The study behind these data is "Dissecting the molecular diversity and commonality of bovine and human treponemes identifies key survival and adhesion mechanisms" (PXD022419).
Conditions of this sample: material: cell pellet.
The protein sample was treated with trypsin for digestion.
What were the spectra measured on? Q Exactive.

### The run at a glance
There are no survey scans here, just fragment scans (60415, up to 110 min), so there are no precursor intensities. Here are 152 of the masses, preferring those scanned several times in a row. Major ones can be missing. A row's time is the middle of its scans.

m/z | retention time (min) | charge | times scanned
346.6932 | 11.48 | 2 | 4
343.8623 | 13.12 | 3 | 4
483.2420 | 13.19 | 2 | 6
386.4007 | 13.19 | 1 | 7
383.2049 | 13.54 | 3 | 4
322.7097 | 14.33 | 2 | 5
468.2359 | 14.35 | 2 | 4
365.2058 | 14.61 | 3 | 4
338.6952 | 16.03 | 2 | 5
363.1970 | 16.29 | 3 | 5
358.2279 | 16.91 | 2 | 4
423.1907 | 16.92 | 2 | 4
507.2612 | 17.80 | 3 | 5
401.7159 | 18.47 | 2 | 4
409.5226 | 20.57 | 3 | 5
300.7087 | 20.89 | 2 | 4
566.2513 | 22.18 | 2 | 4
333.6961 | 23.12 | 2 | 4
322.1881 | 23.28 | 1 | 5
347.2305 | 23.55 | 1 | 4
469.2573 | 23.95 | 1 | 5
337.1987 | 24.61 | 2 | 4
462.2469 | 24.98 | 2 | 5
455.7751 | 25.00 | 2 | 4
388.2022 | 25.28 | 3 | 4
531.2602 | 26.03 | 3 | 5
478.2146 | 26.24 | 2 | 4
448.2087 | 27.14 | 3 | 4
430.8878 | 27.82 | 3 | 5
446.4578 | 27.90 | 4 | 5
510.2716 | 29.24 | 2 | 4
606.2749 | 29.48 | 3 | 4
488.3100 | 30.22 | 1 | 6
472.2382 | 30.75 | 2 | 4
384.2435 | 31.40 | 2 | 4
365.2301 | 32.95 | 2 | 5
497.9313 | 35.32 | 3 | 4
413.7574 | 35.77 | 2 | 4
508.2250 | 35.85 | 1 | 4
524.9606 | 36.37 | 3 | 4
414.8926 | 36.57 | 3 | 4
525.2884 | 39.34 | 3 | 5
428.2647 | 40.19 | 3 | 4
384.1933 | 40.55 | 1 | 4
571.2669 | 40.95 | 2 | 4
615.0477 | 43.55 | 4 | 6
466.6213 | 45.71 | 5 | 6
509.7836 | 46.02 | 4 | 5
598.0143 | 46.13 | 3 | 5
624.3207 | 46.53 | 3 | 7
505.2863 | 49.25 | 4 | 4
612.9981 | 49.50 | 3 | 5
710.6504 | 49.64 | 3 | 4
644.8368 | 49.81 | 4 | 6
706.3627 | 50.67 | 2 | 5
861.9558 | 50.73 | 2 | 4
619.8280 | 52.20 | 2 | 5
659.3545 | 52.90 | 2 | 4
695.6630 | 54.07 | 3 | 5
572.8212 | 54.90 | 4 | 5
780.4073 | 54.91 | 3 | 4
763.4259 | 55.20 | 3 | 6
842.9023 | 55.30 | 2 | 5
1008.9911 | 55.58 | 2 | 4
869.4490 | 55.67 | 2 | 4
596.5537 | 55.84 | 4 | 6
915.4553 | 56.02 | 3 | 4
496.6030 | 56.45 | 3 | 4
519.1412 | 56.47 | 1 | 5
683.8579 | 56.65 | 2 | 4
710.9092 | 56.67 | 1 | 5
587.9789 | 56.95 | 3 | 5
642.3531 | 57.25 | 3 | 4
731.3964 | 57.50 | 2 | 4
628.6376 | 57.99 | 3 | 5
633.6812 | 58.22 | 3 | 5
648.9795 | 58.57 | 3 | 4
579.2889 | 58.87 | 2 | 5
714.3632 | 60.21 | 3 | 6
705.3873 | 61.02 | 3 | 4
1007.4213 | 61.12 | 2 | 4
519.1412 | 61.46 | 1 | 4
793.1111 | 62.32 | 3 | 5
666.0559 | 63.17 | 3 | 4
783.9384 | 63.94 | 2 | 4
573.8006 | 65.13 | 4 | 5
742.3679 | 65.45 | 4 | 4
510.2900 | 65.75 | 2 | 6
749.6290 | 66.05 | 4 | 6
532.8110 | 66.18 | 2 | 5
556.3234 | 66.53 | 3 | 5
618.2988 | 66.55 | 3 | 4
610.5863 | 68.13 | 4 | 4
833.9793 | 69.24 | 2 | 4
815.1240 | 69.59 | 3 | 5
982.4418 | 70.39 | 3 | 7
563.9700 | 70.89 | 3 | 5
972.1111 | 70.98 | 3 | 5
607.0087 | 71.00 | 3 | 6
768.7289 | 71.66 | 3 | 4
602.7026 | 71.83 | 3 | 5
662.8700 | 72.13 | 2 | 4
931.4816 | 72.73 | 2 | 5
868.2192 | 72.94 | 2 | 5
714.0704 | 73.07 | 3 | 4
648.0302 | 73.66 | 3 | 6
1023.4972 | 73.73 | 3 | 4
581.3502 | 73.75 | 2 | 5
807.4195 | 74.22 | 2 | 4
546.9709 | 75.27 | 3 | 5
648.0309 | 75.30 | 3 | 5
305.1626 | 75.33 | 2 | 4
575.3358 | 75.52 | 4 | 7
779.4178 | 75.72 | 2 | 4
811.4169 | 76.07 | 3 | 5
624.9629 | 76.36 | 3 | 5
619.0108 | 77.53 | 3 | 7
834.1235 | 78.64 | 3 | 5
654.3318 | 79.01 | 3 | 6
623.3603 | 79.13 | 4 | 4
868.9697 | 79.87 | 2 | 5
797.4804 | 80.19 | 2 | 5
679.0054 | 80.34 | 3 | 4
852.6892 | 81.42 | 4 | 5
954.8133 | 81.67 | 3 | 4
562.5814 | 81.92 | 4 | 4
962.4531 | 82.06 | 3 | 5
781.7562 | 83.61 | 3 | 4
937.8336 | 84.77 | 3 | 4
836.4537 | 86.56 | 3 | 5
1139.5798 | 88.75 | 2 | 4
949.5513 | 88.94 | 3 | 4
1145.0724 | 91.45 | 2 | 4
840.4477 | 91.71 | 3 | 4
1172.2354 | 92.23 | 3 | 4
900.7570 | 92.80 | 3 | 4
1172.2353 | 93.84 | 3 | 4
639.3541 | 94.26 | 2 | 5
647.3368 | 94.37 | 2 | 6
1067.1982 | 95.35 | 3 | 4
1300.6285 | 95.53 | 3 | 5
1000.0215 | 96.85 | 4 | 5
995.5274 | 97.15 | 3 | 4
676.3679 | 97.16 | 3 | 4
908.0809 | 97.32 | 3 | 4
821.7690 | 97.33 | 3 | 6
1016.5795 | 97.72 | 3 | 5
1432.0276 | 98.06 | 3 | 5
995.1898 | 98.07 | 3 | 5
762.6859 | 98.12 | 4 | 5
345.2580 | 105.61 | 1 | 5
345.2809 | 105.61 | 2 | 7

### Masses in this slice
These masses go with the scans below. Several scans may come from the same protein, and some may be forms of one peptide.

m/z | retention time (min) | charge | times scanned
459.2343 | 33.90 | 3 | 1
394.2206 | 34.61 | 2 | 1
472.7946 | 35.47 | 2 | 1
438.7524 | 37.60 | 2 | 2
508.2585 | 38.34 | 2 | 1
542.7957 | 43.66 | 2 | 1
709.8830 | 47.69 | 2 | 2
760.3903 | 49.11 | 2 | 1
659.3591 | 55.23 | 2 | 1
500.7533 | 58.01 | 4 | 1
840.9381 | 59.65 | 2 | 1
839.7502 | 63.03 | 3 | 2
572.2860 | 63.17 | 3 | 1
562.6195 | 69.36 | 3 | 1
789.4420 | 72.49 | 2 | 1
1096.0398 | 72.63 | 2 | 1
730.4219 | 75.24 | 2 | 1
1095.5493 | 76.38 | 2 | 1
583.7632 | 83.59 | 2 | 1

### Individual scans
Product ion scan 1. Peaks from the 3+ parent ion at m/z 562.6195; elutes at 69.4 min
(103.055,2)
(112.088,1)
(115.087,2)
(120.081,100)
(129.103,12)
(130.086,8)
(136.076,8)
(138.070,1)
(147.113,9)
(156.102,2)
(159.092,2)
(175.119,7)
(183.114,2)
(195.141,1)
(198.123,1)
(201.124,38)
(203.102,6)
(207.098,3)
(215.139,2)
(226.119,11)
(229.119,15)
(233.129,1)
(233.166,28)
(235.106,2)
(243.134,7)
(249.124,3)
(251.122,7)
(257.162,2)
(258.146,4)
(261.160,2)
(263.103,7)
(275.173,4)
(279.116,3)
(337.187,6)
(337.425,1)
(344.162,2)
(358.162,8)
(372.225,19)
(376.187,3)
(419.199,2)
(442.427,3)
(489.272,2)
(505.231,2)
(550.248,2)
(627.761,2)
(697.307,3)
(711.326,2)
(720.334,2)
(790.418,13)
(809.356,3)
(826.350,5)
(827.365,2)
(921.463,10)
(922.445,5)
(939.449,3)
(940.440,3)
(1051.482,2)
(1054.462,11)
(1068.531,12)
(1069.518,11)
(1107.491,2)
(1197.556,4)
Possible sequences: {"LFDIEFMFRDPQK": "99%"}
From: Uncharacterized protein (FUT82_04710, A0A0B7GT66, Treponema phagedenis)
Fragment ions:
(103.055,2) = n/a
(112.088,1) = Imm-R-NH3
(115.087,2) = n/a
(120.081,100) = Imm-F
(129.103,12) = y1-H2O
(130.086,8) = y1-NH3
(136.076,8) = n/a
(138.070,1) = n/a
(147.113,9) = y1
(156.102,2) = n/a
(159.092,2) = n/a
(175.119,7) = n/a
(183.114,2) = n/a
(195.141,1) = n/a
(198.123,1) = int PQ-CO
(201.124,38) = int DI-CO
(203.102,6) = n/a
(207.098,3) = n/a
(215.139,2) = int IE-CO
(226.119,11) = int PQ
(229.119,15) = int DI
(233.129,1) = n/a
(233.166,28) = a2
(235.106,2) = int FD-CO
(243.134,7) = int IE
(249.124,3) = n/a
(251.122,7) = int FM-CO
(257.162,2) = y2-H2O
(258.146,4) = y2-NH3
(261.160,2) = b2
(263.103,7) = int FD
(275.173,4) = y2
(279.116,3) = int FM
(337.187,6) = n/a
(337.425,1) = n/a
(344.162,2) = n/a
(358.162,8) = int DIE
(372.225,19) = y3
(376.187,3) = b3
(419.199,2) = n/a
(442.427,3) = n/a
(489.272,2) = b4
(505.231,2) = int FDIE
(550.248,2) = int MFRD
(627.761,2) = n/a
(697.307,3) = n/a
(711.326,2) = n/a
(720.334,2) = n/a
(790.418,13) = y6
(809.356,3) = n/a
(826.350,5) = n/a
(827.365,2) = n/a
(921.463,10) = y7
(922.445,5) = n/a
(939.449,3) = n/a
(940.440,3) = n/a
(1051.482,2) = n/a
(1054.462,11) = n/a
(1068.531,12) = y8
(1069.518,11) = n/a
(1107.491,2) = n/a
(1197.556,4) = n/a

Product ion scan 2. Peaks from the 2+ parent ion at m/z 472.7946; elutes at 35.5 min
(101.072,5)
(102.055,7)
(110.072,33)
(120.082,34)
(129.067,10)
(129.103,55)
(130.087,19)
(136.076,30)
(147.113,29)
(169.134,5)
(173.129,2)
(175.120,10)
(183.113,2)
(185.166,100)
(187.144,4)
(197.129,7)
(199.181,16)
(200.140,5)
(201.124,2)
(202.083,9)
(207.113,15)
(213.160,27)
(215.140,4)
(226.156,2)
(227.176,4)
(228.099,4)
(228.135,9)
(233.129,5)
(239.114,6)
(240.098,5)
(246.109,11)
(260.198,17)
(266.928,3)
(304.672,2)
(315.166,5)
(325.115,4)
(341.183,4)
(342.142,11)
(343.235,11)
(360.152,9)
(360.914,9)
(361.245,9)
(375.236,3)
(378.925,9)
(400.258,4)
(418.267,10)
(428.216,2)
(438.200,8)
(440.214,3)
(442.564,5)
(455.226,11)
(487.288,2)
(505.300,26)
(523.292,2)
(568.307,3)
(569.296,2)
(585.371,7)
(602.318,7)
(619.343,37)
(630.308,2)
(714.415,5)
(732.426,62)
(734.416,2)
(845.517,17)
Possible sequences: {"VLLNSGTLK": "99%"}
From: ABC transporter, solute-binding protein (FUT82_04000, A0A0B7GWG8, Treponema phagedenis)
Fragment ions:
(101.072,5) = n/a
(102.055,7) = n/a
(110.072,33) = n/a
(120.082,34) = n/a
(129.067,10) = n/a
(129.103,55) = y1-H2O
(130.087,19) = y1-NH3
(136.076,30) = n/a
(147.113,29) = y1
(169.134,5) = n/a
(173.129,2) = n/a
(175.120,10) = n/a
(183.113,2) = n/a
(185.166,100) = a2
(187.144,4) = int TL-CO
(197.129,7) = int TL-H2O
(199.181,16) = int LL-CO
(200.140,5) = int LN-CO
(201.124,2) = y4-NH3²⁺
(202.083,9) = int NS
(207.113,15) = n/a
(213.160,27) = b2
(215.140,4) = int TL
(226.156,2) = n/a
(227.176,4) = int LL
(228.099,4) = int SGT-H2O
(228.135,9) = int LN
(233.129,5) = n/a
(239.114,6) = n/a
(240.098,5) = n/a
(246.109,11) = int SGT
(260.198,17) = y2
(266.928,3) = n/a
(304.672,2) = n/a
(315.166,5) = int LNS
(325.115,4) = n/a
(341.183,4) = n/a
(342.142,11) = n/a
(343.235,11) = y3-H2O
(360.152,9) = int NSGT
(360.914,9) = n/a
(361.245,9) = y3
(375.236,3) = n/a
(378.925,9) = n/a
(400.258,4) = y4-H2O
(418.267,10) = y4
(428.216,2) = n/a
(438.200,8) = n/a
(440.214,3) = n/a
(442.564,5) = n/a
(455.226,11) = n/a
(487.288,2) = y5-H2O
(505.300,26) = y5
(523.292,2) = n/a
(568.307,3) = n/a
(569.296,2) = n/a
(585.371,7) = n/a
(602.318,7) = y6-NH3
(619.343,37) = y6
(630.308,2) = n/a
(714.415,5) = y7-H2O
(732.426,62) = y7
(734.416,2) = n/a
(845.517,17) = y8

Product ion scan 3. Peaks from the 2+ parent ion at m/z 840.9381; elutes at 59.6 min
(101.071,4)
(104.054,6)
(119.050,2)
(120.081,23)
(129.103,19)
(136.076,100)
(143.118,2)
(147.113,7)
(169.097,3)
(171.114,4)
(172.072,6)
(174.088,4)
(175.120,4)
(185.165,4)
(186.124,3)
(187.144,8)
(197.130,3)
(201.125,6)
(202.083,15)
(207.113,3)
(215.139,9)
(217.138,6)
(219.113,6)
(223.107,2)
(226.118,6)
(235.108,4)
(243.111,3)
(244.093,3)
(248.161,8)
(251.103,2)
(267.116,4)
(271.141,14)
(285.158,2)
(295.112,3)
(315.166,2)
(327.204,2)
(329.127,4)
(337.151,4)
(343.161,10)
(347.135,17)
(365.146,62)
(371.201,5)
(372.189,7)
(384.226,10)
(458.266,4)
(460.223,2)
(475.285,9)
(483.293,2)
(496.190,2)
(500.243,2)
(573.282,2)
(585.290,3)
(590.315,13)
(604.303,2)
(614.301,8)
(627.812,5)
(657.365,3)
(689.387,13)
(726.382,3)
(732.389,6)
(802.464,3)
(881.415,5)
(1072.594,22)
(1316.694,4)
Possible sequences: {"NSYMIGNVIVDQVTK": "99%"}
From: ABC transporter permease (FUT82_00685, A0A0B7GYX7, Treponema phagedenis)
Fragment ions:
(101.071,4) = Imm-Q
(104.054,6) = Imm-M
(119.050,2) = n/a
(120.081,23) = n/a
(129.103,19) = y1-H2O
(136.076,100) = Imm-Y
(143.118,2) = int IG-CO
(147.113,7) = y1
(169.097,3) = n/a
(171.114,4) = int IG
(172.072,6) = int GN
(174.088,4) = a2
(175.120,4) = n/a
(185.165,4) = n/a
(186.124,3) = n/a
(187.144,8) = n/a
(197.130,3) = n/a
(201.125,6) = int VT
(202.083,15) = b2
(207.113,3) = n/a
(215.139,9) = n/a
(217.138,6) = n/a
(219.113,6) = n/a
(223.107,2) = int SY-CO
(226.118,6) = n/a
(235.108,4) = n/a
(243.111,3) = n/a
(244.093,3) = int DQ
(248.161,8) = y2
(251.103,2) = int SY
(267.116,4) = int YM-CO
(271.141,14) = int GNV
(285.158,2) = int IGN
(295.112,3) = int YM
(315.166,2) = n/a
(327.204,2) = int NVI
(329.127,4) = n/a
(337.151,4) = a3
(343.161,10) = int VDQ
(347.135,17) = b3-H2O
(365.146,62) = b3
(371.201,5) = n/a
(372.189,7) = n/a
(384.226,10) = int IGNV
(458.266,4) = y4-NH3
(460.223,2) = n/a
(475.285,9) = y4
(483.293,2) = n/a
(496.190,2) = b4
(500.243,2) = n/a
(573.282,2) = y5-NH3
(585.290,3) = n/a
(590.315,13) = y5
(604.303,2) = n/a
(614.301,8) = n/a
(627.812,5) = n/a
(657.365,3) = n/a
(689.387,13) = y6
(726.382,3) = n/a
(732.389,6) = n/a
(802.464,3) = y7
(881.415,5) = n/a
(1072.594,22) = y10
(1316.694,4) = n/a

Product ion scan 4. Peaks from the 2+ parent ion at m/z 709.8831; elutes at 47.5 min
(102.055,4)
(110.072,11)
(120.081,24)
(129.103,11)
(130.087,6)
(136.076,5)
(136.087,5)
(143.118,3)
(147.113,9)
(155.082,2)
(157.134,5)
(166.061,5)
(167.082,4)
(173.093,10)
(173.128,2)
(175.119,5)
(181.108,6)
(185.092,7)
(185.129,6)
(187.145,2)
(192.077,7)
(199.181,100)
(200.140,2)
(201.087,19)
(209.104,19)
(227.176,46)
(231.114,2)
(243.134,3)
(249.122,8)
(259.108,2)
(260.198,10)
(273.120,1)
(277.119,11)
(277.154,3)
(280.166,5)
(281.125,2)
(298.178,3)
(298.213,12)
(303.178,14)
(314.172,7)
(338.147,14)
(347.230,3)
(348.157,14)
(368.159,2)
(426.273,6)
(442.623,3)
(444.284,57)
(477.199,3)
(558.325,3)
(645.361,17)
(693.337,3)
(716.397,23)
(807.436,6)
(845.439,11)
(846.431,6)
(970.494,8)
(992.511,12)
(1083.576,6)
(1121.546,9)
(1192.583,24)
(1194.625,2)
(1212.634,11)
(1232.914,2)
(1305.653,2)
Possible sequences: {"LIAEFEASNPSIK": "99%"}
From: ABC transporter, solute-binding protein (FUT82_04000, A0A0B7GWG8, Treponema phagedenis)
Fragment ions:
(102.055,4) = Imm-E
(110.072,11) = n/a
(120.081,24) = Imm-F
(129.103,11) = y1-H2O
(130.087,6) = y1-NH3
(136.076,5) = n/a
(136.087,5) = n/a
(143.118,3) = n/a
(147.113,9) = y1
(155.082,2) = n/a
(157.134,5) = int IA-CO
(166.061,5) = n/a
(167.082,4) = int PS-H2O
(173.093,10) = int AE-CO
(173.128,2) = n/a
(175.119,5) = n/a
(181.108,6) = n/a
(185.092,7) = int PS
(185.129,6) = int IA
(187.145,2) = n/a
(192.077,7) = n/a
(199.181,100) = a2
(200.140,2) = n/a
(201.087,19) = int AE
(209.104,19) = n/a
(227.176,46) = b2
(231.114,2) = n/a
(243.134,3) = n/a
(249.122,8) = int EF-CO
(259.108,2) = int EF-H2O
(260.198,10) = y2
(273.120,1) = int ASN
(277.119,11) = int EF
(277.154,3) = n/a
(280.166,5) = int PSI-H2O
(281.125,2) = n/a
(298.178,3) = int PSI
(298.213,12) = b3
(303.178,14) = n/a
(314.172,7) = int IAE
(338.147,14) = n/a
(347.230,3) = y3
(348.157,14) = int AEF
(368.159,2) = n/a
(426.273,6) = y4-H2O
(442.623,3) = n/a
(444.284,57) = y4
(477.199,3) = int AEFE
(558.325,3) = y5
(645.361,17) = y6
(693.337,3) = n/a
(716.397,23) = y7
(807.436,6) = n/a
(845.439,11) = y8
(846.431,6) = n/a
(970.494,8) = n/a
(992.511,12) = y9
(1083.576,6) = n/a
(1121.546,9) = y10
(1192.583,24) = y11
(1194.625,2) = n/a
(1212.634,11) = n/a
(1232.914,2) = n/a
(1305.653,2) = n/a

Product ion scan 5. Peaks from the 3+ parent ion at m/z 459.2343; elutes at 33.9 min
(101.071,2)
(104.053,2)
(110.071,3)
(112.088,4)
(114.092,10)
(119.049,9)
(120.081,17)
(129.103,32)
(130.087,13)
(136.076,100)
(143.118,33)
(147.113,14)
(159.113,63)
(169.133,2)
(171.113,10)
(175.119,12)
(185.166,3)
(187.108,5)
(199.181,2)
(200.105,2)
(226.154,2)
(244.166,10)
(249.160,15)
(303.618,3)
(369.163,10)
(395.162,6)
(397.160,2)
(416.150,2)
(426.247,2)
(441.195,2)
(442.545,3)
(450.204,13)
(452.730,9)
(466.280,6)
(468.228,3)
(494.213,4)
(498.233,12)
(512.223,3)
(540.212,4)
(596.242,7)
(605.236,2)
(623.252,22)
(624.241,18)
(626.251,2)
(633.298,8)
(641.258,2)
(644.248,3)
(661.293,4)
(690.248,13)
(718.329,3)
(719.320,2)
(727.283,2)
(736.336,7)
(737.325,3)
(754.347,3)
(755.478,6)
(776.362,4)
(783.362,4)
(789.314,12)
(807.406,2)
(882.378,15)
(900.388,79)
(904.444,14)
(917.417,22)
Possible sequences: {"SVGLDPERDYPK": "90%"}
From: ABC transporter, solute-binding protein (FUT82_04000, A0A0B7GWG8, Treponema phagedenis)
Fragment ions:
(101.071,2) = n/a
(104.053,2) = n/a
(110.071,3) = n/a
(112.088,4) = Imm-R-NH3
(114.092,10) = n/a
(119.049,9) = n/a
(120.081,17) = n/a
(129.103,32) = y1-H2O
(130.087,13) = y1-NH3
(136.076,100) = Imm-Y
(143.118,33) = n/a
(147.113,14) = y1
(159.113,63) = a2
(169.133,2) = n/a
(171.113,10) = n/a
(175.119,12) = n/a
(185.166,3) = n/a
(187.108,5) = b2
(199.181,2) = n/a
(200.105,2) = n/a
(226.154,2) = y2-H2O
(244.166,10) = y2
(249.160,15) = n/a
(303.618,3) = n/a
(369.163,10) = n/a
(395.162,6) = n/a
(397.160,2) = n/a
(416.150,2) = n/a
(426.247,2) = n/a
(441.195,2) = n/a
(442.545,3) = n/a
(450.204,13) = n/a
(452.730,9) = y7²⁺
(466.280,6) = n/a
(468.228,3) = n/a
(494.213,4) = n/a
(498.233,12) = int DPER
(512.223,3) = n/a
(540.212,4) = n/a
(596.242,7) = n/a
(605.236,2) = n/a
(623.252,22) = n/a
(624.241,18) = n/a
(626.251,2) = n/a
(633.298,8) = n/a
(641.258,2) = n/a
(644.248,3) = n/a
(661.293,4) = int PERDY
(690.248,13) = n/a
(718.329,3) = n/a
(719.320,2) = n/a
(727.283,2) = n/a
(736.336,7) = n/a
(737.325,3) = n/a
(754.347,3) = n/a
(755.478,6) = n/a
(776.362,4) = n/a
(783.362,4) = n/a
(789.314,12) = n/a
(807.406,2) = y6
(882.378,15) = n/a
(900.388,79) = n/a
(904.444,14) = n/a
(917.417,22) = n/a

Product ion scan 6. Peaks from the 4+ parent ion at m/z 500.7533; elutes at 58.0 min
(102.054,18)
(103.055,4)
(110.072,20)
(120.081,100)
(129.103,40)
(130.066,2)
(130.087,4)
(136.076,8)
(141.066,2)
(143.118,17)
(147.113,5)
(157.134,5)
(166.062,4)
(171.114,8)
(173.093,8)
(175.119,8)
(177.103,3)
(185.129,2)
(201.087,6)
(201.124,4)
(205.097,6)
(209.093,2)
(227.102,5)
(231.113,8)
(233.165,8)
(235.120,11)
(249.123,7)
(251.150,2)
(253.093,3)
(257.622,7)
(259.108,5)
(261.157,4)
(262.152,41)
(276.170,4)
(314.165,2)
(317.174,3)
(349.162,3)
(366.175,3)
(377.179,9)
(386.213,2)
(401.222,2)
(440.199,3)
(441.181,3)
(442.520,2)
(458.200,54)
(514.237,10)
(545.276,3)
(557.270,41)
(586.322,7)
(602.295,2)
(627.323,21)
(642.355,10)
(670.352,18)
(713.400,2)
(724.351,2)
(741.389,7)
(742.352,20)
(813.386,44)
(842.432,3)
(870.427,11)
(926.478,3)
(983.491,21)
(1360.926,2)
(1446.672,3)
Possible sequences: {"ERGDVLAEFGLADLHDSR": "99%"}
From: Uncharacterized protein (TPHV1_160048, A0A0B7GUM9, Treponema phagedenis)
Fragment ions:
(102.054,18) = a1
(103.055,4) = n/a
(110.072,20) = Imm-H
(120.081,100) = Imm-F
(129.103,40) = n/a
(130.066,2) = n/a
(130.087,4) = n/a
(136.076,8) = n/a
(141.066,2) = n/a
(143.118,17) = int GL-CO
(147.113,5) = n/a
(157.134,5) = int LA-CO
(166.062,4) = n/a
(171.114,8) = int GL
(173.093,8) = int AE-CO
(175.119,8) = y1
(177.103,3) = int FG-CO
(185.129,2) = int LA
(201.087,6) = int AE
(201.124,4) = n/a
(205.097,6) = int FG
(209.093,2) = n/a
(227.102,5) = n/a
(231.113,8) = n/a
(233.165,8) = n/a
(235.120,11) = n/a
(249.123,7) = n/a
(251.150,2) = int LH
(253.093,3) = int HD
(257.622,7) = y4²⁺
(259.108,5) = n/a
(261.157,4) = n/a
(262.152,41) = y2
(276.170,4) = n/a
(314.165,2) = y5²⁺
(317.174,3) = n/a
(349.162,3) = n/a
(366.175,3) = int DLH
(377.179,9) = y3
(386.213,2) = n/a
(401.222,2) = n/a
(440.199,3) = n/a
(441.181,3) = n/a
(442.520,2) = n/a
(458.200,54) = b4
(514.237,10) = y4
(545.276,3) = n/a
(557.270,41) = b5
(586.322,7) = n/a
(602.295,2) = n/a
(627.323,21) = y5
(642.355,10) = a6
(670.352,18) = b6
(713.400,2) = a7
(724.351,2) = n/a
(741.389,7) = b7
(742.352,20) = y6
(813.386,44) = y7
(842.432,3) = n/a
(870.427,11) = b8
(926.478,3) = y8
(983.491,21) = y9
(1360.926,2) = n/a
(1446.672,3) = n/a

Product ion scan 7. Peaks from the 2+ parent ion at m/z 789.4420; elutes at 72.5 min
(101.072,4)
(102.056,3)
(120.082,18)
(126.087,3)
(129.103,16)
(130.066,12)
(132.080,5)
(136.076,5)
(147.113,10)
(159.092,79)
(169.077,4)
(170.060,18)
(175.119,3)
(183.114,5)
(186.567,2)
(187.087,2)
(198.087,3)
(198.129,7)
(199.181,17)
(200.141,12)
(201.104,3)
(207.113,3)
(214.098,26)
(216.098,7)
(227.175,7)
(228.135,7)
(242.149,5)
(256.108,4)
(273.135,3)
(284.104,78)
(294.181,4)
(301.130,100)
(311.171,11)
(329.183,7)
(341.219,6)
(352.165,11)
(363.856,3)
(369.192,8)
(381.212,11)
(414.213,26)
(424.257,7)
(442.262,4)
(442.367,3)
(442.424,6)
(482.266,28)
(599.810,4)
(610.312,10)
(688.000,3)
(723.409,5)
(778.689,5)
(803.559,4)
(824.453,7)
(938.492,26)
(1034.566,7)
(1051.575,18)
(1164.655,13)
Possible sequences: {"WNILINTLQTSFK": "99%"}
From: Uncharacterized protein (TPHV1_160048, A0A0B7GUM9, Treponema phagedenis)
Fragment ions:
(101.072,4) = Imm-Q
(102.056,3) = n/a
(120.082,18) = Imm-F
(126.087,3) = n/a
(129.103,16) = y1-H2O
(130.066,12) = n/a
(132.080,5) = n/a
(136.076,5) = n/a
(147.113,10) = y1
(159.092,79) = Imm-W
(169.077,4) = n/a
(170.060,18) = n/a
(175.119,3) = n/a
(183.114,5) = n/a
(186.567,2) = n/a
(187.087,2) = n/a
(198.087,3) = int NT-H2O
(198.129,7) = n/a
(199.181,17) = int IL-CO
(200.141,12) = int NI-CO
(201.104,3) = n/a
(207.113,3) = n/a
(214.098,26) = n/a
(216.098,7) = int NT
(227.175,7) = int IL
(228.135,7) = int NI
(242.149,5) = int LQ
(256.108,4) = n/a
(273.135,3) = a2
(284.104,78) = b2-NH3
(294.181,4) = y2
(301.130,100) = b2
(311.171,11) = int INT-H2O
(329.183,7) = int INT
(341.219,6) = int NIL
(352.165,11) = n/a
(363.856,3) = n/a
(369.192,8) = n/a
(381.212,11) = y3
(414.213,26) = b3
(424.257,7) = n/a
(442.262,4) = n/a
(442.367,3) = n/a
(442.424,6) = n/a
(482.266,28) = y4
(599.810,4) = n/a
(610.312,10) = y5
(688.000,3) = n/a
(723.409,5) = y6
(778.689,5) = n/a
(803.559,4) = n/a
(824.453,7) = y7
(938.492,26) = y8
(1034.566,7) = y9-NH3
(1051.575,18) = y9
(1164.655,13) = y10

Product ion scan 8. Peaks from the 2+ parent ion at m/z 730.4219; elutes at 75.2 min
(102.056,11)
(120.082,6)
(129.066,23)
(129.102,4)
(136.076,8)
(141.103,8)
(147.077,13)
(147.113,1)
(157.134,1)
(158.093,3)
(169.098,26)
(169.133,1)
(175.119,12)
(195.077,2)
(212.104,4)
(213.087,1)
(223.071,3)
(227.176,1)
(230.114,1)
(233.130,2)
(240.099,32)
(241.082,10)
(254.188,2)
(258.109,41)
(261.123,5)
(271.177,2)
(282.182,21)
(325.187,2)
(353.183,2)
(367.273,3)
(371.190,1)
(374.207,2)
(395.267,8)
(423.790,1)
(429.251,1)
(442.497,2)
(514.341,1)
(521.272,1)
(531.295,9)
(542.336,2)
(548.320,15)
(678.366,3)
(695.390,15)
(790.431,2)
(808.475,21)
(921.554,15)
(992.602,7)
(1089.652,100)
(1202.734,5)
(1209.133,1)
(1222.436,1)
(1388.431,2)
Possible sequences: {"EQIPAILFPYLR": "99%"}
From: Uncharacterized protein (FUT82_04710, A0A0B7GT66, Treponema phagedenis)
Fragment ions:
(102.056,11) = a1
(120.082,6) = Imm-F
(129.066,23) = n/a
(129.102,4) = n/a
(136.076,8) = Imm-Y
(141.103,8) = int PA-CO
(147.077,13) = n/a
(147.113,1) = n/a
(157.134,1) = n/a
(158.093,3) = y1-NH3
(169.098,26) = int PA
(169.133,1) = n/a
(175.119,12) = y1
(195.077,2) = n/a
(212.104,4) = n/a
(213.087,1) = n/a
(223.071,3) = n/a
(227.176,1) = int IL
(230.114,1) = a2
(233.130,2) = int PY-CO
(240.099,32) = b2-H2O
(241.082,10) = b2-NH3
(254.188,2) = n/a
(258.109,41) = b2
(261.123,5) = int PY
(271.177,2) = y2-NH3
(282.182,21) = int IPA
(325.187,2) = n/a
(353.183,2) = b3-H2O
(367.273,3) = n/a
(371.190,1) = b3
(374.207,2) = int PYL
(395.267,8) = int IPAI
(423.790,1) = n/a
(429.251,1) = n/a
(442.497,2) = n/a
(514.341,1) = n/a
(521.272,1) = b5-H2O
(531.295,9) = y4-NH3
(542.336,2) = int PAILF
(548.320,15) = y4
(678.366,3) = y5-NH3
(695.390,15) = y5
(790.431,2) = n/a
(808.475,21) = y6
(921.554,15) = y7
(992.602,7) = y8
(1089.652,100) = y9
(1202.734,5) = y10
(1209.133,1) = n/a
(1222.436,1) = n/a
(1388.431,2) = n/a

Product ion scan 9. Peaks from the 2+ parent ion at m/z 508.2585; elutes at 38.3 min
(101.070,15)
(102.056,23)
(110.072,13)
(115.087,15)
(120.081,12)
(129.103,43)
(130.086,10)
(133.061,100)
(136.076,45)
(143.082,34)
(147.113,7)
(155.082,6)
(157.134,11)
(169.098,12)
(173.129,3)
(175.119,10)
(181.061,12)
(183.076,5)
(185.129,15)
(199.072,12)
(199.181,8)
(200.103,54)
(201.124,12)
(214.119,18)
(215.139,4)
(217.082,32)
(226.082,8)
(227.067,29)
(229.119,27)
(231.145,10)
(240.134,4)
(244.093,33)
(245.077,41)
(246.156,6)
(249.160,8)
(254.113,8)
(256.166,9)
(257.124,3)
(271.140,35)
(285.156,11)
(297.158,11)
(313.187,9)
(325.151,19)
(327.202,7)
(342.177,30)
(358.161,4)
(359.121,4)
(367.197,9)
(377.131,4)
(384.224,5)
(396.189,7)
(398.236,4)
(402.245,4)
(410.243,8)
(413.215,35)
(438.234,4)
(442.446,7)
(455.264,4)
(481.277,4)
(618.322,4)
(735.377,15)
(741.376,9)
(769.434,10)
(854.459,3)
Possible sequences: {"AAAQAIIDEN": "99%"}
From: ABC transporter, solute-binding protein (FUT82_04000, A0A0B7GWG8, Treponema phagedenis)
Fragment ions:
(101.070,15) = Imm-Q
(102.056,23) = Imm-E
(110.072,13) = n/a
(115.087,15) = a2
(120.081,12) = n/a
(129.103,43) = n/a
(130.086,10) = n/a
(133.061,100) = y1
(136.076,45) = n/a
(143.082,34) = b2
(147.113,7) = n/a
(155.082,6) = n/a
(157.134,11) = n/a
(169.098,12) = n/a
(173.129,3) = n/a
(175.119,10) = n/a
(181.061,12) = n/a
(183.076,5) = n/a
(185.129,15) = n/a
(199.072,12) = n/a
(199.181,8) = n/a
(200.103,54) = n/a
(201.124,12) = n/a
(214.119,18) = b3
(215.139,4) = n/a
(217.082,32) = n/a
(226.082,8) = n/a
(227.067,29) = n/a
(229.119,27) = n/a
(231.145,10) = n/a
(240.134,4) = n/a
(244.093,33) = y2-H2O
(245.077,41) = y2-NH3
(246.156,6) = n/a
(249.160,8) = n/a
(254.113,8) = n/a
(256.166,9) = n/a
(257.124,3) = n/a
(271.140,35) = int AAQ
(285.156,11) = n/a
(297.158,11) = n/a
(313.187,9) = int QAI
(325.151,19) = b4-NH3
(327.202,7) = n/a
(342.177,30) = b4
(358.161,4) = int IDE
(359.121,4) = y3-H2O
(367.197,9) = n/a
(377.131,4) = y3
(384.224,5) = int AQAI
(396.189,7) = b5-NH3
(398.236,4) = n/a
(402.245,4) = n/a
(410.243,8) = n/a
(413.215,35) = b5
(438.234,4) = n/a
(442.446,7) = n/a
(455.264,4) = n/a
(481.277,4) = n/a
(618.322,4) = n/a
(735.377,15) = n/a
(741.376,9) = n/a
(769.434,10) = n/a
(854.459,3) = n/a

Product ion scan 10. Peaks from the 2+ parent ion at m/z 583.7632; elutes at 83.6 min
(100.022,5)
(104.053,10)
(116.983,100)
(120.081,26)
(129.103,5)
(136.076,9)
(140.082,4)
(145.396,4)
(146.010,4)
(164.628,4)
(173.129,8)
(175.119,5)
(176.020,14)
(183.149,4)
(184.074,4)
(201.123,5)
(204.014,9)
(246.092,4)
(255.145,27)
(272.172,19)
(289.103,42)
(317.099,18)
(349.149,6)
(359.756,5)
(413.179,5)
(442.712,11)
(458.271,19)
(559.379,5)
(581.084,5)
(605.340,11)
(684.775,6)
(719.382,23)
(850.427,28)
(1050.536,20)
Possible sequences: no peptide assigned

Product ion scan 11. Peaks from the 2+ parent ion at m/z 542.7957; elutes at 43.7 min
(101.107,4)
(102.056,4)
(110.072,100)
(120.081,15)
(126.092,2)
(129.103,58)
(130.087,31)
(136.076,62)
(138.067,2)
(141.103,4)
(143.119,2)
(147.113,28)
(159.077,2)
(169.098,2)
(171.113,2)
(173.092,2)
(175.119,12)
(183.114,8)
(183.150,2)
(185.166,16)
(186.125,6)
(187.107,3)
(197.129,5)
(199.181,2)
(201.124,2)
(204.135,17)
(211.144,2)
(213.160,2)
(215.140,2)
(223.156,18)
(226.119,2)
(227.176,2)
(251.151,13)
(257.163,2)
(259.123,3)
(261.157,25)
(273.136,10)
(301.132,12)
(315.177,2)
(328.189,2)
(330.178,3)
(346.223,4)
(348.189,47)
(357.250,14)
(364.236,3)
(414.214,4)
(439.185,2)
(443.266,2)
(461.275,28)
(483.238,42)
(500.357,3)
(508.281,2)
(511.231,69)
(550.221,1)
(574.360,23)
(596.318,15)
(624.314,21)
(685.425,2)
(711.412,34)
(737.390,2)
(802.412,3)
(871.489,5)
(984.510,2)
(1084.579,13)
Possible sequences: {"(-17.03)-QVYHIISGGK": "99%"}
From: Uncharacterized protein (TPHV1_160048, A0A0B7GUM9, Treponema phagedenis)
Fragment ions:
(101.107,4) = Imm-K
(102.056,4) = n/a
(110.072,100) = Imm-H
(120.081,15) = n/a
(126.092,2) = n/a
(129.103,58) = y1-H2O
(130.087,31) = y1-NH3
(136.076,62) = Imm-Y
(138.067,2) = n/a
(141.103,4) = n/a
(143.119,2) = n/a
(147.113,28) = y1
(159.077,2) = n/a
(169.098,2) = n/a
(171.113,2) = n/a
(173.092,2) = n/a
(175.119,12) = n/a
(183.114,8) = a2
(183.150,2) = n/a
(185.166,16) = n/a
(186.125,6) = y2-H2O
(187.107,3) = y2-NH3
(197.129,5) = n/a
(199.181,2) = int II-CO
(201.124,2) = int IS
(204.135,17) = y2
(211.144,2) = n/a
(213.160,2) = n/a
(215.140,2) = n/a
(223.156,18) = int HI-CO
(226.119,2) = n/a
(227.176,2) = int II
(251.151,13) = int HI
(257.163,2) = n/a
(259.123,3) = n/a
(261.157,25) = y3
(273.136,10) = int YH-CO
(301.132,12) = int YH
(315.177,2) = n/a
(328.189,2) = n/a
(330.178,3) = y4-H2O
(346.223,4) = n/a
(348.189,47) = y4
(357.250,14) = n/a
(364.236,3) = int HII
(414.214,4) = int YHI
(439.185,2) = n/a
(443.266,2) = y5-H2O
(461.275,28) = y5
(483.238,42) = a4
(500.357,3) = n/a
(508.281,2) = n/a
(511.231,69) = b4
(550.221,1) = n/a
(574.360,23) = y6
(596.318,15) = a5
(624.314,21) = b5
(685.425,2) = n/a
(711.412,34) = y7
(737.390,2) = b6
(802.412,3) = n/a
(871.489,5) = n/a
(984.510,2) = n/a
(1084.579,13) = prec
Apparently also in the isolation window: LVDAGLGTPLK (2+, m/z 542.33): b2 213.160, b3 328.189, y3 357.250, y7 685.425, y9 871.489

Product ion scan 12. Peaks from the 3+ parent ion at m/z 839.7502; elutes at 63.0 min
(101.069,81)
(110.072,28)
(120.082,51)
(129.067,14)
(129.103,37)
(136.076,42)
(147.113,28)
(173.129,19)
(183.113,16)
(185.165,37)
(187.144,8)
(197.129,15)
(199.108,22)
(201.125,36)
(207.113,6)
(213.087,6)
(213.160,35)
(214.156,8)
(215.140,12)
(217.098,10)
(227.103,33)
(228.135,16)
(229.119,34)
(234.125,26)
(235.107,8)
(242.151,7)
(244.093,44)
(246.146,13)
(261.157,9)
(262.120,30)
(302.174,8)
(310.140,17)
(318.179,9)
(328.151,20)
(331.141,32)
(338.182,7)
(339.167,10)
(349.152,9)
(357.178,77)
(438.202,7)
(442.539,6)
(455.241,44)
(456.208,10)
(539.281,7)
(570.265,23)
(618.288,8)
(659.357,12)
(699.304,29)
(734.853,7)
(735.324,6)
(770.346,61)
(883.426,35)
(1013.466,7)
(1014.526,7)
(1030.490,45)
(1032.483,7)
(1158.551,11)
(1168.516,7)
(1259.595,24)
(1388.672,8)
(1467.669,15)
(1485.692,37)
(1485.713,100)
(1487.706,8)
Possible sequences: {"IDQINFSLTPETQFLAEDHGNK": "99%"}
From: Uncharacterized protein (FUT82_04710, A0A0B7GT66, Treponema phagedenis)
Fragment ions:
(101.069,81) = n/a
(110.072,28) = Imm-H
(120.082,51) = Imm-F
(129.067,14) = n/a
(129.103,37) = y1-H2O
(136.076,42) = n/a
(147.113,28) = y1
(173.129,19) = n/a
(183.113,16) = n/a
(185.165,37) = n/a
(187.144,8) = int LT-CO
(197.129,15) = int LT-H2O
(199.108,22) = int TP
(201.125,36) = a2
(207.113,6) = int FS-CO
(213.087,6) = n/a
(213.160,35) = n/a
(214.156,8) = int QI-CO
(215.140,12) = int LT
(217.098,10) = int FS-H2O
(227.103,33) = int PE
(228.135,16) = int IN
(229.119,34) = b2
(234.125,26) = int NF-CO
(235.107,8) = int FS
(242.151,7) = int QI
(244.093,44) = int DQ
(246.146,13) = n/a
(261.157,9) = y2
(262.120,30) = int NF
(302.174,8) = int SLT
(310.140,17) = int TPE-H2O
(318.179,9) = y3
(328.151,20) = int TPE
(331.141,32) = int NFS-H2O
(338.182,7) = n/a
(339.167,10) = b3-H2O
(349.152,9) = int NFS
(357.178,77) = b3
(438.202,7) = y4-NH3
(442.539,6) = n/a
(455.241,44) = y4
(456.208,10) = int PETQ
(539.281,7) = n/a
(570.265,23) = y5
(618.288,8) = n/a
(659.357,12) = n/a
(699.304,29) = y6
(734.853,7) = y13-NH3²⁺
(735.324,6) = n/a
(770.346,61) = y7
(883.426,35) = y8
(1013.466,7) = y9-NH3
(1014.526,7) = b9-H2O
(1030.490,45) = y9
(1032.483,7) = n/a
(1158.551,11) = y10
(1168.516,7) = n/a
(1259.595,24) = y11
(1388.672,8) = n/a
(1467.669,15) = y13-H2O
(1485.692,37) = y13
(1485.713,100) = n/a
(1487.706,8) = n/a

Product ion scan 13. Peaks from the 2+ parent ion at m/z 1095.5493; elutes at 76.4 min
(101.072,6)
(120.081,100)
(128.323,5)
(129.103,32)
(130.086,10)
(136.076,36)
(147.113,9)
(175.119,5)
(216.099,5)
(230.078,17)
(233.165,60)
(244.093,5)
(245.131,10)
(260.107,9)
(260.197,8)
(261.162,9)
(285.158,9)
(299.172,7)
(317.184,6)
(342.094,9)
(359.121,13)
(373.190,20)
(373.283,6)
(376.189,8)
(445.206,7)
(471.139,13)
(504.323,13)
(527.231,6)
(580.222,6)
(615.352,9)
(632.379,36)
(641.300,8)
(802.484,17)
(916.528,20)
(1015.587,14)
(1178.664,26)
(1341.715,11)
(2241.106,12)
Possible sequences: {"FIDNEETYYVNGIQMLLK": "99%"}
From: Uncharacterized protein (FUT82_04710, A0A0B7GT66, Treponema phagedenis)
Fragment ions:
(101.072,6) = Imm-Q
(120.081,100) = Imm-F
(128.323,5) = n/a
(129.103,32) = y1-H2O
(130.086,10) = y1-NH3
(136.076,36) = Imm-Y
(147.113,9) = y1
(175.119,5) = n/a
(216.099,5) = int NE-CO
(230.078,17) = int DN
(233.165,60) = a2
(244.093,5) = int NE
(245.131,10) = int ML
(260.107,9) = int QM
(260.197,8) = y2
(261.162,9) = b2
(285.158,9) = int NGI
(299.172,7) = int GIQ
(317.184,6) = n/a
(342.094,9) = n/a
(359.121,13) = int DNE
(373.190,20) = int IQM
(373.283,6) = y3
(376.189,8) = b3
(445.206,7) = n/a
(471.139,13) = n/a
(504.323,13) = y4
(527.231,6) = n/a
(580.222,6) = n/a
(615.352,9) = y5-NH3
(632.379,36) = y5
(641.300,8) = n/a
(802.484,17) = y7
(916.528,20) = y8
(1015.587,14) = y9
(1178.664,26) = y10
(1341.715,11) = y11
(2241.106,12) = n/a

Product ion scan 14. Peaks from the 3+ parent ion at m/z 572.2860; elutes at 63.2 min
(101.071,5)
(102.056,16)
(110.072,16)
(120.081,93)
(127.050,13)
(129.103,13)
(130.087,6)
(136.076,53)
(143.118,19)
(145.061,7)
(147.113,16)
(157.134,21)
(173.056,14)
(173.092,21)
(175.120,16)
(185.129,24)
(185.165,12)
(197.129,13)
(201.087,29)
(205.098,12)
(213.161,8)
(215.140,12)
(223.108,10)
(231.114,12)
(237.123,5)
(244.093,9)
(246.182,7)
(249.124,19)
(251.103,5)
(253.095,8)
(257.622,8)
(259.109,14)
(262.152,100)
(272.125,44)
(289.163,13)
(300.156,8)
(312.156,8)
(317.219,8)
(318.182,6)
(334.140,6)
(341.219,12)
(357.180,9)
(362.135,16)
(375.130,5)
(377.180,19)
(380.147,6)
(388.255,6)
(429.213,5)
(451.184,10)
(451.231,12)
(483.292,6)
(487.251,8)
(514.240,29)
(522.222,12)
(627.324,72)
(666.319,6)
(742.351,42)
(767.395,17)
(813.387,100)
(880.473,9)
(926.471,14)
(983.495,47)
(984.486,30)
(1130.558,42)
Compared with scan 6, this peptide measures about 285.15 Da lighter. The peaks in common include scan 6's y3, y4, y4²⁺, y5, y6, y7, y8 and y9. Moved by the same mass: scan 6's b4 to 173.056 (b2 here), b5 to 272.125 (b3 here).
Possible sequences: {"GDVLAEFGLADLHDSR": "99%"}
From: Uncharacterized protein (TPHV1_160048, A0A0B7GUM9, Treponema phagedenis)
Fragment ions:
(101.071,5) = n/a
(102.056,16) = Imm-E
(110.072,16) = Imm-H
(120.081,93) = Imm-F
(127.050,13) = n/a
(129.103,13) = n/a
(130.087,6) = n/a
(136.076,53) = n/a
(143.118,19) = n/a
(145.061,7) = a2
(147.113,16) = n/a
(157.134,21) = int LA-CO
(173.056,14) = b2
(173.092,21) = int AE-CO
(175.120,16) = y1
(185.129,24) = int LA
(185.165,12) = int VL-CO
(197.129,13) = n/a
(201.087,29) = int AE
(205.098,12) = int FG
(213.161,8) = int VL
(215.140,12) = n/a
(223.108,10) = n/a
(231.114,12) = n/a
(237.123,5) = n/a
(244.093,9) = n/a
(246.182,7) = n/a
(249.124,19) = n/a
(251.103,5) = n/a
(253.095,8) = int HD
(257.622,8) = y4²⁺
(259.109,14) = n/a
(262.152,100) = y2
(272.125,44) = b3
(289.163,13) = n/a
(300.156,8) = int LAD
(312.156,8) = n/a
(317.219,8) = n/a
(318.182,6) = int FGL
(334.140,6) = int EFG
(341.219,12) = n/a
(357.180,9) = int GLAD
(362.135,16) = n/a
(375.130,5) = n/a
(377.180,19) = y3
(380.147,6) = n/a
(388.255,6) = n/a
(429.213,5) = n/a
(451.184,10) = n/a
(451.231,12) = n/a
(483.292,6) = n/a
(487.251,8) = n/a
(514.240,29) = y4
(522.222,12) = n/a
(627.324,72) = y5
(666.319,6) = n/a
(742.351,42) = y6
(767.395,17) = n/a
(813.387,100) = y7
(880.473,9) = n/a
(926.471,14) = y8
(983.495,47) = y9
(984.486,30) = n/a
(1130.558,42) = y10

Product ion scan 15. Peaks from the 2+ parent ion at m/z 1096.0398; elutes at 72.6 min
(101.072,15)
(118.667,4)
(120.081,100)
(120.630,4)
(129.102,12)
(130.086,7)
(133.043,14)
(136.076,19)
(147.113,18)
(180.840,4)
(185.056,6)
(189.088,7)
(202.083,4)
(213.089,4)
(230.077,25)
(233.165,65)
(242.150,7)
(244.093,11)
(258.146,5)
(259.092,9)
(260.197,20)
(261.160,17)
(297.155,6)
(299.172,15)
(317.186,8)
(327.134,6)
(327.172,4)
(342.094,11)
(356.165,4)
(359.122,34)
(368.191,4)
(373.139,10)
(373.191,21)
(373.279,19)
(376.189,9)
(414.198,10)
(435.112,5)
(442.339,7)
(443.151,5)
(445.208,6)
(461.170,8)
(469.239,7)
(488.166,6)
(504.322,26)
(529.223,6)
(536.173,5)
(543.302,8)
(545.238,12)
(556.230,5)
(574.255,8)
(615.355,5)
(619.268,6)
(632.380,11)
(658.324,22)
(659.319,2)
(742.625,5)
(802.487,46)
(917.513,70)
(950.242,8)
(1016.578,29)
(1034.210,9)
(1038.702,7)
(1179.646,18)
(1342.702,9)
Compared with scan 13, this peptide measures about 0.98 Da heavier. Shared peaks include that scan's b2, b3, y1, y2, y3, y4, y5 and y7. Shifted by that mass: that scan's y8 to 917.513, y9 to 1016.578, y10 to 1179.646, y11 to 1342.702.
Possible sequences: {"FIDNEETYYVN(+0.98)GIQMLLK": "99%"}
From: Uncharacterized protein (FUT82_04710, A0A0B7GT66, Treponema phagedenis)
Fragment ions:
(101.072,15) = Imm-Q
(118.667,4) = n/a
(120.081,100) = Imm-F
(120.630,4) = n/a
(129.102,12) = y1-H2O
(130.086,7) = y1-NH3
(133.043,14) = n/a
(136.076,19) = Imm-Y
(147.113,18) = y1
(180.840,4) = n/a
(185.056,6) = n/a
(189.088,7) = n/a
(202.083,4) = int DN-CO
(213.089,4) = n/a
(230.077,25) = int DN
(233.165,65) = a2
(242.150,7) = int IQ
(244.093,11) = int NE
(258.146,5) = n/a
(259.092,9) = int EE
(260.197,20) = y2
(261.160,17) = b2
(297.155,6) = n/a
(299.172,15) = int GIQ
(317.186,8) = n/a
(327.134,6) = int YY
(327.172,4) = n/a
(342.094,11) = n/a
(356.165,4) = n/a
(359.122,34) = int DNE
(368.191,4) = n/a
(373.139,10) = int NEE
(373.191,21) = int IQM
(373.279,19) = y3
(376.189,9) = b3
(414.198,10) = int N(+0.98)GIQ
(435.112,5) = n/a
(442.339,7) = n/a
(443.151,5) = n/a
(445.208,6) = n/a
(461.170,8) = n/a
(469.239,7) = n/a
(488.166,6) = int DNEE
(504.322,26) = y4
(529.223,6) = n/a
(536.173,5) = n/a
(543.302,8) = n/a
(545.238,12) = n/a
(556.230,5) = n/a
(574.255,8) = n/a
(615.355,5) = y5-NH3
(619.268,6) = b5
(632.380,11) = y5
(658.324,22) = n/a
(659.319,2) = n/a
(742.625,5) = n/a
(802.487,46) = y7
(917.513,70) = y8
(950.242,8) = n/a
(1016.578,29) = y9
(1034.210,9) = n/a
(1038.702,7) = n/a
(1179.646,18) = y10
(1342.702,9) = y11

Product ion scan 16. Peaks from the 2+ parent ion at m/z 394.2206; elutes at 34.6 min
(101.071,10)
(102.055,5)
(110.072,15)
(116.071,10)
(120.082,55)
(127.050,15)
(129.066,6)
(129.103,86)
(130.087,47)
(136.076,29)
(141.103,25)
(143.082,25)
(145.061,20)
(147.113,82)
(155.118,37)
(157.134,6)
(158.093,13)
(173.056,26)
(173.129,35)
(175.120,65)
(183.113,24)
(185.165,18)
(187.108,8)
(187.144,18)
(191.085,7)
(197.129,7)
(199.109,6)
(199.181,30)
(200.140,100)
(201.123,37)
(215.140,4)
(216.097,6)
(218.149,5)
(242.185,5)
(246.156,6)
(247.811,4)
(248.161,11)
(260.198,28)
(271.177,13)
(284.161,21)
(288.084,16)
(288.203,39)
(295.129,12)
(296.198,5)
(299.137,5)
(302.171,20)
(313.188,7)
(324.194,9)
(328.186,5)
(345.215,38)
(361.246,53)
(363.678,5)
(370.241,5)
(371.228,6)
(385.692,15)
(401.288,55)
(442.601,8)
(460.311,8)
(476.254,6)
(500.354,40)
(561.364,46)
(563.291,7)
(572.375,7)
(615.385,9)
Possible sequences: {"DGDVLIR": "99%"}
From: ABC transporter, solute-binding protein (FUT82_04000, A0A0B7GWG8, Treponema phagedenis)
Fragment ions:
(101.071,10) = n/a
(102.055,5) = n/a
(110.072,15) = n/a
(116.071,10) = n/a
(120.082,55) = n/a
(127.050,15) = n/a
(129.066,6) = n/a
(129.103,86) = n/a
(130.087,47) = n/a
(136.076,29) = n/a
(141.103,25) = n/a
(143.082,25) = n/a
(145.061,20) = a2
(147.113,82) = n/a
(155.118,37) = n/a
(157.134,6) = n/a
(158.093,13) = y1-NH3
(173.056,26) = b2
(173.129,35) = n/a
(175.120,65) = y1
(183.113,24) = n/a
(185.165,18) = n/a
(187.108,8) = n/a
(187.144,18) = n/a
(191.085,7) = n/a
(197.129,7) = n/a
(199.109,6) = n/a
(199.181,30) = n/a
(200.140,100) = n/a
(201.123,37) = n/a
(215.140,4) = n/a
(216.097,6) = n/a
(218.149,5) = n/a
(242.185,5) = n/a
(246.156,6) = n/a
(247.811,4) = n/a
(248.161,11) = n/a
(260.198,28) = n/a
(271.177,13) = y2-NH3
(284.161,21) = n/a
(288.084,16) = b3
(288.203,39) = y2
(295.129,12) = n/a
(296.198,5) = n/a
(299.137,5) = n/a
(302.171,20) = n/a
(313.188,7) = n/a
(324.194,9) = n/a
(328.186,5) = int DVL
(345.215,38) = n/a
(361.246,53) = n/a
(363.678,5) = n/a
(370.241,5) = n/a
(371.228,6) = n/a
(385.692,15) = n/a
(401.288,55) = y3
(442.601,8) = n/a
(460.311,8) = n/a
(476.254,6) = n/a
(500.354,40) = y4
(561.364,46) = n/a
(563.291,7) = n/a
(572.375,7) = n/a
(615.385,9) = y5

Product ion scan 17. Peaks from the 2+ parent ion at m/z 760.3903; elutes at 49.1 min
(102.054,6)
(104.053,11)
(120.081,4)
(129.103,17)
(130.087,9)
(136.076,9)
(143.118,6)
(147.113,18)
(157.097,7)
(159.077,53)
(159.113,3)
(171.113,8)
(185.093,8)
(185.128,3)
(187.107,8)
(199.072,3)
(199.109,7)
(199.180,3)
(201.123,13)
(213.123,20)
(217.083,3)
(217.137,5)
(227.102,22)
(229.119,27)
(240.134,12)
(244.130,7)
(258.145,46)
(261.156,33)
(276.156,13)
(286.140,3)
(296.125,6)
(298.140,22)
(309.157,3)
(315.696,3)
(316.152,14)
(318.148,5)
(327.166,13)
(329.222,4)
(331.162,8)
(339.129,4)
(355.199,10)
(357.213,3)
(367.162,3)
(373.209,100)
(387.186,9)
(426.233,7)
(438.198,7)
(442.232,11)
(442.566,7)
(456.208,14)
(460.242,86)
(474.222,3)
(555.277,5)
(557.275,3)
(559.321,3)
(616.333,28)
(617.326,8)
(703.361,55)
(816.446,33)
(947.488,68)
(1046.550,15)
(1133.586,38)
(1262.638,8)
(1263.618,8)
Possible sequences: {"SAVESVMLSGVSPEK": "99%"}
From: ABC transporter, solute-binding protein (FUT82_04000, A0A0B7GWG8, Treponema phagedenis)
Fragment ions:
(102.054,6) = Imm-E
(104.053,11) = Imm-M
(120.081,4) = n/a
(129.103,17) = y1-H2O
(130.087,9) = y1-NH3
(136.076,9) = n/a
(143.118,6) = int AV-CO
(147.113,18) = y1
(157.097,7) = int GV
(159.077,53) = b2
(159.113,3) = int SV-CO
(171.113,8) = int AV
(185.093,8) = int SP
(185.128,3) = n/a
(187.107,8) = int SV
(199.072,3) = int ES-H2O
(199.109,7) = int PE-CO
(199.180,3) = n/a
(201.123,13) = int LS
(213.123,20) = n/a
(217.083,3) = int ES
(217.137,5) = n/a
(227.102,22) = int PE
(229.119,27) = int VE
(240.134,12) = b3-H2O
(244.130,7) = int SGV
(258.145,46) = b3
(261.156,33) = n/a
(276.156,13) = y2
(286.140,3) = n/a
(296.125,6) = n/a
(298.140,22) = int VES-H2O
(309.157,3) = n/a
(315.696,3) = n/a
(316.152,14) = int VES
(318.148,5) = int SVM
(327.166,13) = n/a
(329.222,4) = n/a
(331.162,8) = int SGVS
(339.129,4) = n/a
(355.199,10) = y3-H2O
(357.213,3) = int LSGV
(367.162,3) = n/a
(373.209,100) = y3
(387.186,9) = b4
(426.233,7) = n/a
(438.198,7) = n/a
(442.232,11) = y4-H2O
(442.566,7) = n/a
(456.208,14) = b5-H2O
(460.242,86) = y4
(474.222,3) = b5
(555.277,5) = b6-H2O
(557.275,3) = n/a
(559.321,3) = n/a
(616.333,28) = y6
(617.326,8) = n/a
(703.361,55) = y7
(816.446,33) = y8
(947.488,68) = y9
(1046.550,15) = y10
(1133.586,38) = y11
(1262.638,8) = y12
(1263.618,8) = n/a

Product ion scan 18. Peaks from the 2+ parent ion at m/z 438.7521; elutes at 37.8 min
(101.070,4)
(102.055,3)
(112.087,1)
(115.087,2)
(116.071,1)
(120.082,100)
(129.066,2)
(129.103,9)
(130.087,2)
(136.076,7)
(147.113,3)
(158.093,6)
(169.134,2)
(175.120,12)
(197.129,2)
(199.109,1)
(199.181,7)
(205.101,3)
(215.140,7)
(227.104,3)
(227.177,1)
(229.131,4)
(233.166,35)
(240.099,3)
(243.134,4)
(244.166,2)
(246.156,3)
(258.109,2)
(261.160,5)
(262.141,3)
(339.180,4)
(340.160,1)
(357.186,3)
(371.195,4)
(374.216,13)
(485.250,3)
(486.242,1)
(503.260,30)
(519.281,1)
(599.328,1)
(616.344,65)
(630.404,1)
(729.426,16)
Possible sequences: {"FLIEQAR": "99%"}
From: Uncharacterized protein (TPHV1_160048, A0A0B7GUM9, Treponema phagedenis)
Fragment ions:
(101.070,4) = Imm-Q
(102.055,3) = Imm-E
(112.087,1) = Imm-R-NH3
(115.087,2) = n/a
(116.071,1) = n/a
(120.082,100) = Imm-F
(129.066,2) = n/a
(129.103,9) = n/a
(130.087,2) = n/a
(136.076,7) = n/a
(147.113,3) = n/a
(158.093,6) = y1-NH3
(169.134,2) = n/a
(175.120,12) = y1
(197.129,2) = n/a
(199.109,1) = n/a
(199.181,7) = int LI-CO
(205.101,3) = n/a
(215.140,7) = int IE-CO
(227.104,3) = n/a
(227.177,1) = int LI
(229.131,4) = y2-NH3
(233.166,35) = a2
(240.099,3) = int EQ-H2O
(243.134,4) = int IE
(244.166,2) = n/a
(246.156,3) = y2
(258.109,2) = int EQ
(261.160,5) = b2
(262.141,3) = n/a
(339.180,4) = n/a
(340.160,1) = n/a
(357.186,3) = y3-NH3
(371.195,4) = int IEQ
(374.216,13) = y3
(485.250,3) = y4-H2O
(486.242,1) = n/a
(503.260,30) = y4
(519.281,1) = n/a
(599.328,1) = n/a
(616.344,65) = y5
(630.404,1) = n/a
(729.426,16) = y6

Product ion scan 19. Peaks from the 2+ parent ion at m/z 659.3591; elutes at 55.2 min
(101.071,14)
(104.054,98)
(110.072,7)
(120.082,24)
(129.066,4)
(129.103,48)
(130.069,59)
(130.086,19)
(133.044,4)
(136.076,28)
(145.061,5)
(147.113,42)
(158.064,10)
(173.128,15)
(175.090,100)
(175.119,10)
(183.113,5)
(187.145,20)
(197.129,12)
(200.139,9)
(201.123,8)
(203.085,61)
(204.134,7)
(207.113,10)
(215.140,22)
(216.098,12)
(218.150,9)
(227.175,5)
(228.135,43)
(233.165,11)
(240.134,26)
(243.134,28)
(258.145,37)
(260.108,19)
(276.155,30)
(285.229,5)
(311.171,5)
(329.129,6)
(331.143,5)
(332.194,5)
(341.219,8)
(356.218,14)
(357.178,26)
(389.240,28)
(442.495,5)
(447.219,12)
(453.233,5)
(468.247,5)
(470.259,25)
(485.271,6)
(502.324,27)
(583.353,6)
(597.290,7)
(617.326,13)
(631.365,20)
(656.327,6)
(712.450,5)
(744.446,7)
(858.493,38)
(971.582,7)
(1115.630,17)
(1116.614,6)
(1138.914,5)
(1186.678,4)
Possible sequences: {"MAGSLNLEIIEK": "99%"}
From: Uncharacterized protein (FUT82_04710, A0A0B7GT66, Treponema phagedenis)
Fragment ions:
(101.071,14) = int AG-CO
(104.054,98) = Imm-M
(110.072,7) = n/a
(120.082,24) = n/a
(129.066,4) = int AG
(129.103,48) = y1-H2O
(130.069,59) = n/a
(130.086,19) = y1-NH3
(133.044,4) = n/a
(136.076,28) = n/a
(145.061,5) = int GS
(147.113,42) = y1
(158.064,10) = n/a
(173.128,15) = int SL-CO
(175.090,100) = a2
(175.119,10) = n/a
(183.113,5) = int SL-H2O
(187.145,20) = n/a
(197.129,12) = n/a
(200.139,9) = int LN-CO
(201.123,8) = int SL
(203.085,61) = b2
(204.134,7) = n/a
(207.113,10) = n/a
(215.140,22) = int LE-CO
(216.098,12) = int AGS
(218.150,9) = n/a
(227.175,5) = int II
(228.135,43) = int LN
(233.165,11) = n/a
(240.134,26) = n/a
(243.134,28) = int LE
(258.145,37) = y2-H2O
(260.108,19) = b3
(276.155,30) = y2
(285.229,5) = n/a
(311.171,5) = n/a
(329.129,6) = b4-H2O
(331.143,5) = n/a
(332.194,5) = n/a
(341.219,8) = int LNL
(356.218,14) = int LEI
(357.178,26) = int NLE
(389.240,28) = y3
(442.495,5) = n/a
(447.219,12) = n/a
(453.233,5) = n/a
(468.247,5) = n/a
(470.259,25) = int LNLE
(485.271,6) = n/a
(502.324,27) = y4
(583.353,6) = n/a
(597.290,7) = n/a
(617.326,13) = n/a
(631.365,20) = y5
(656.327,6) = n/a
(712.450,5) = n/a
(744.446,7) = y6
(858.493,38) = y7
(971.582,7) = y8
(1115.630,17) = y10
(1116.614,6) = n/a
(1138.914,5) = n/a
(1186.678,4) = y11

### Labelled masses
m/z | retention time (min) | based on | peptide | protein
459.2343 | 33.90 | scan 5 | SVGLDPERDYPK | ABC transporter, solute-binding protein (A0A0B7GWG8)
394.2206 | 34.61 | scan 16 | DGDVLIR | ABC transporter, solute-binding protein (A0A0B7GWG8)
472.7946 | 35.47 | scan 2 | VLLNSGTLK | ABC transporter, solute-binding protein (A0A0B7GWG8)
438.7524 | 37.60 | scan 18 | FLIEQAR | Uncharacterized protein (A0A0B7GUM9)
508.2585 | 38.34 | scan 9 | AAAQAIIDEN | ABC transporter, solute-binding protein (A0A0B7GWG8)
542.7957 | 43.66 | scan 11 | (-17.03)-QVYHIISGGK | Uncharacterized protein (A0A0B7GUM9)
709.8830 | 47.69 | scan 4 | LIAEFEASNPSIK | ABC transporter, solute-binding protein (A0A0B7GWG8)
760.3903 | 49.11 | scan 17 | SAVESVMLSGVSPEK | ABC transporter, solute-binding protein (A0A0B7GWG8)
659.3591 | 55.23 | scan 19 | MAGSLNLEIIEK | Uncharacterized protein (A0A0B7GT66)
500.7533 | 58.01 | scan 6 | ERGDVLAEFGLADLHDSR | Uncharacterized protein (A0A0B7GUM9)
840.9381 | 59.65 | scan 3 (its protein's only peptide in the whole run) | NSYMIGNVIVDQVTK | ABC transporter permease (A0A0B7GYX7) (rests on one peptide)
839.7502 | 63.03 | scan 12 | IDQINFSLTPETQFLAEDHGNK | Uncharacterized protein (A0A0B7GT66)
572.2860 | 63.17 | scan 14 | GDVLAEFGLADLHDSR | Uncharacterized protein (A0A0B7GUM9)
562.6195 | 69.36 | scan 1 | LFDIEFMFRDPQK | Uncharacterized protein (A0A0B7GT66)
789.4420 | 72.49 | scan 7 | WNILINTLQTSFK | Uncharacterized protein (A0A0B7GUM9)
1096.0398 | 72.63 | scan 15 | FIDNEETYYVN(+0.98)GIQMLLK | Uncharacterized protein (A0A0B7GT66)
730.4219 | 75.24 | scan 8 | EQIPAILFPYLR | Uncharacterized protein (A0A0B7GT66)
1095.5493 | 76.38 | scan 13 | FIDNEETYYVNGIQMLLK | Uncharacterized protein (A0A0B7GT66)
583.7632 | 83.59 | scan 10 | not assigned | -

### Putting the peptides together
- Scans 1, 8, 12, 13, 15 and 19: 5 peptides of Uncharacterized protein (FUT82_04710, A0A0B7GT66, Treponema phagedenis). These scans cover residues 18-70, 106-117 and 142-153 of its 158 residues.
- Scans 2, 4, 5, 9, 16 and 17: 6 peptides of ABC transporter, solute-binding protein (FUT82_04000, A0A0B7GWG8, Treponema phagedenis). These scans cover residues 48-60, 159-170, 186-192, 359-367, 400-414 and 421-430 of its 430 residues.
- Scans 6, 7, 11, 14 and 18: 5 peptides of Uncharacterized protein (TPHV1_160048, A0A0B7GUM9, Treponema phagedenis). These scans cover residues 117-123, 170-179 and 215-245 of its 248 residues.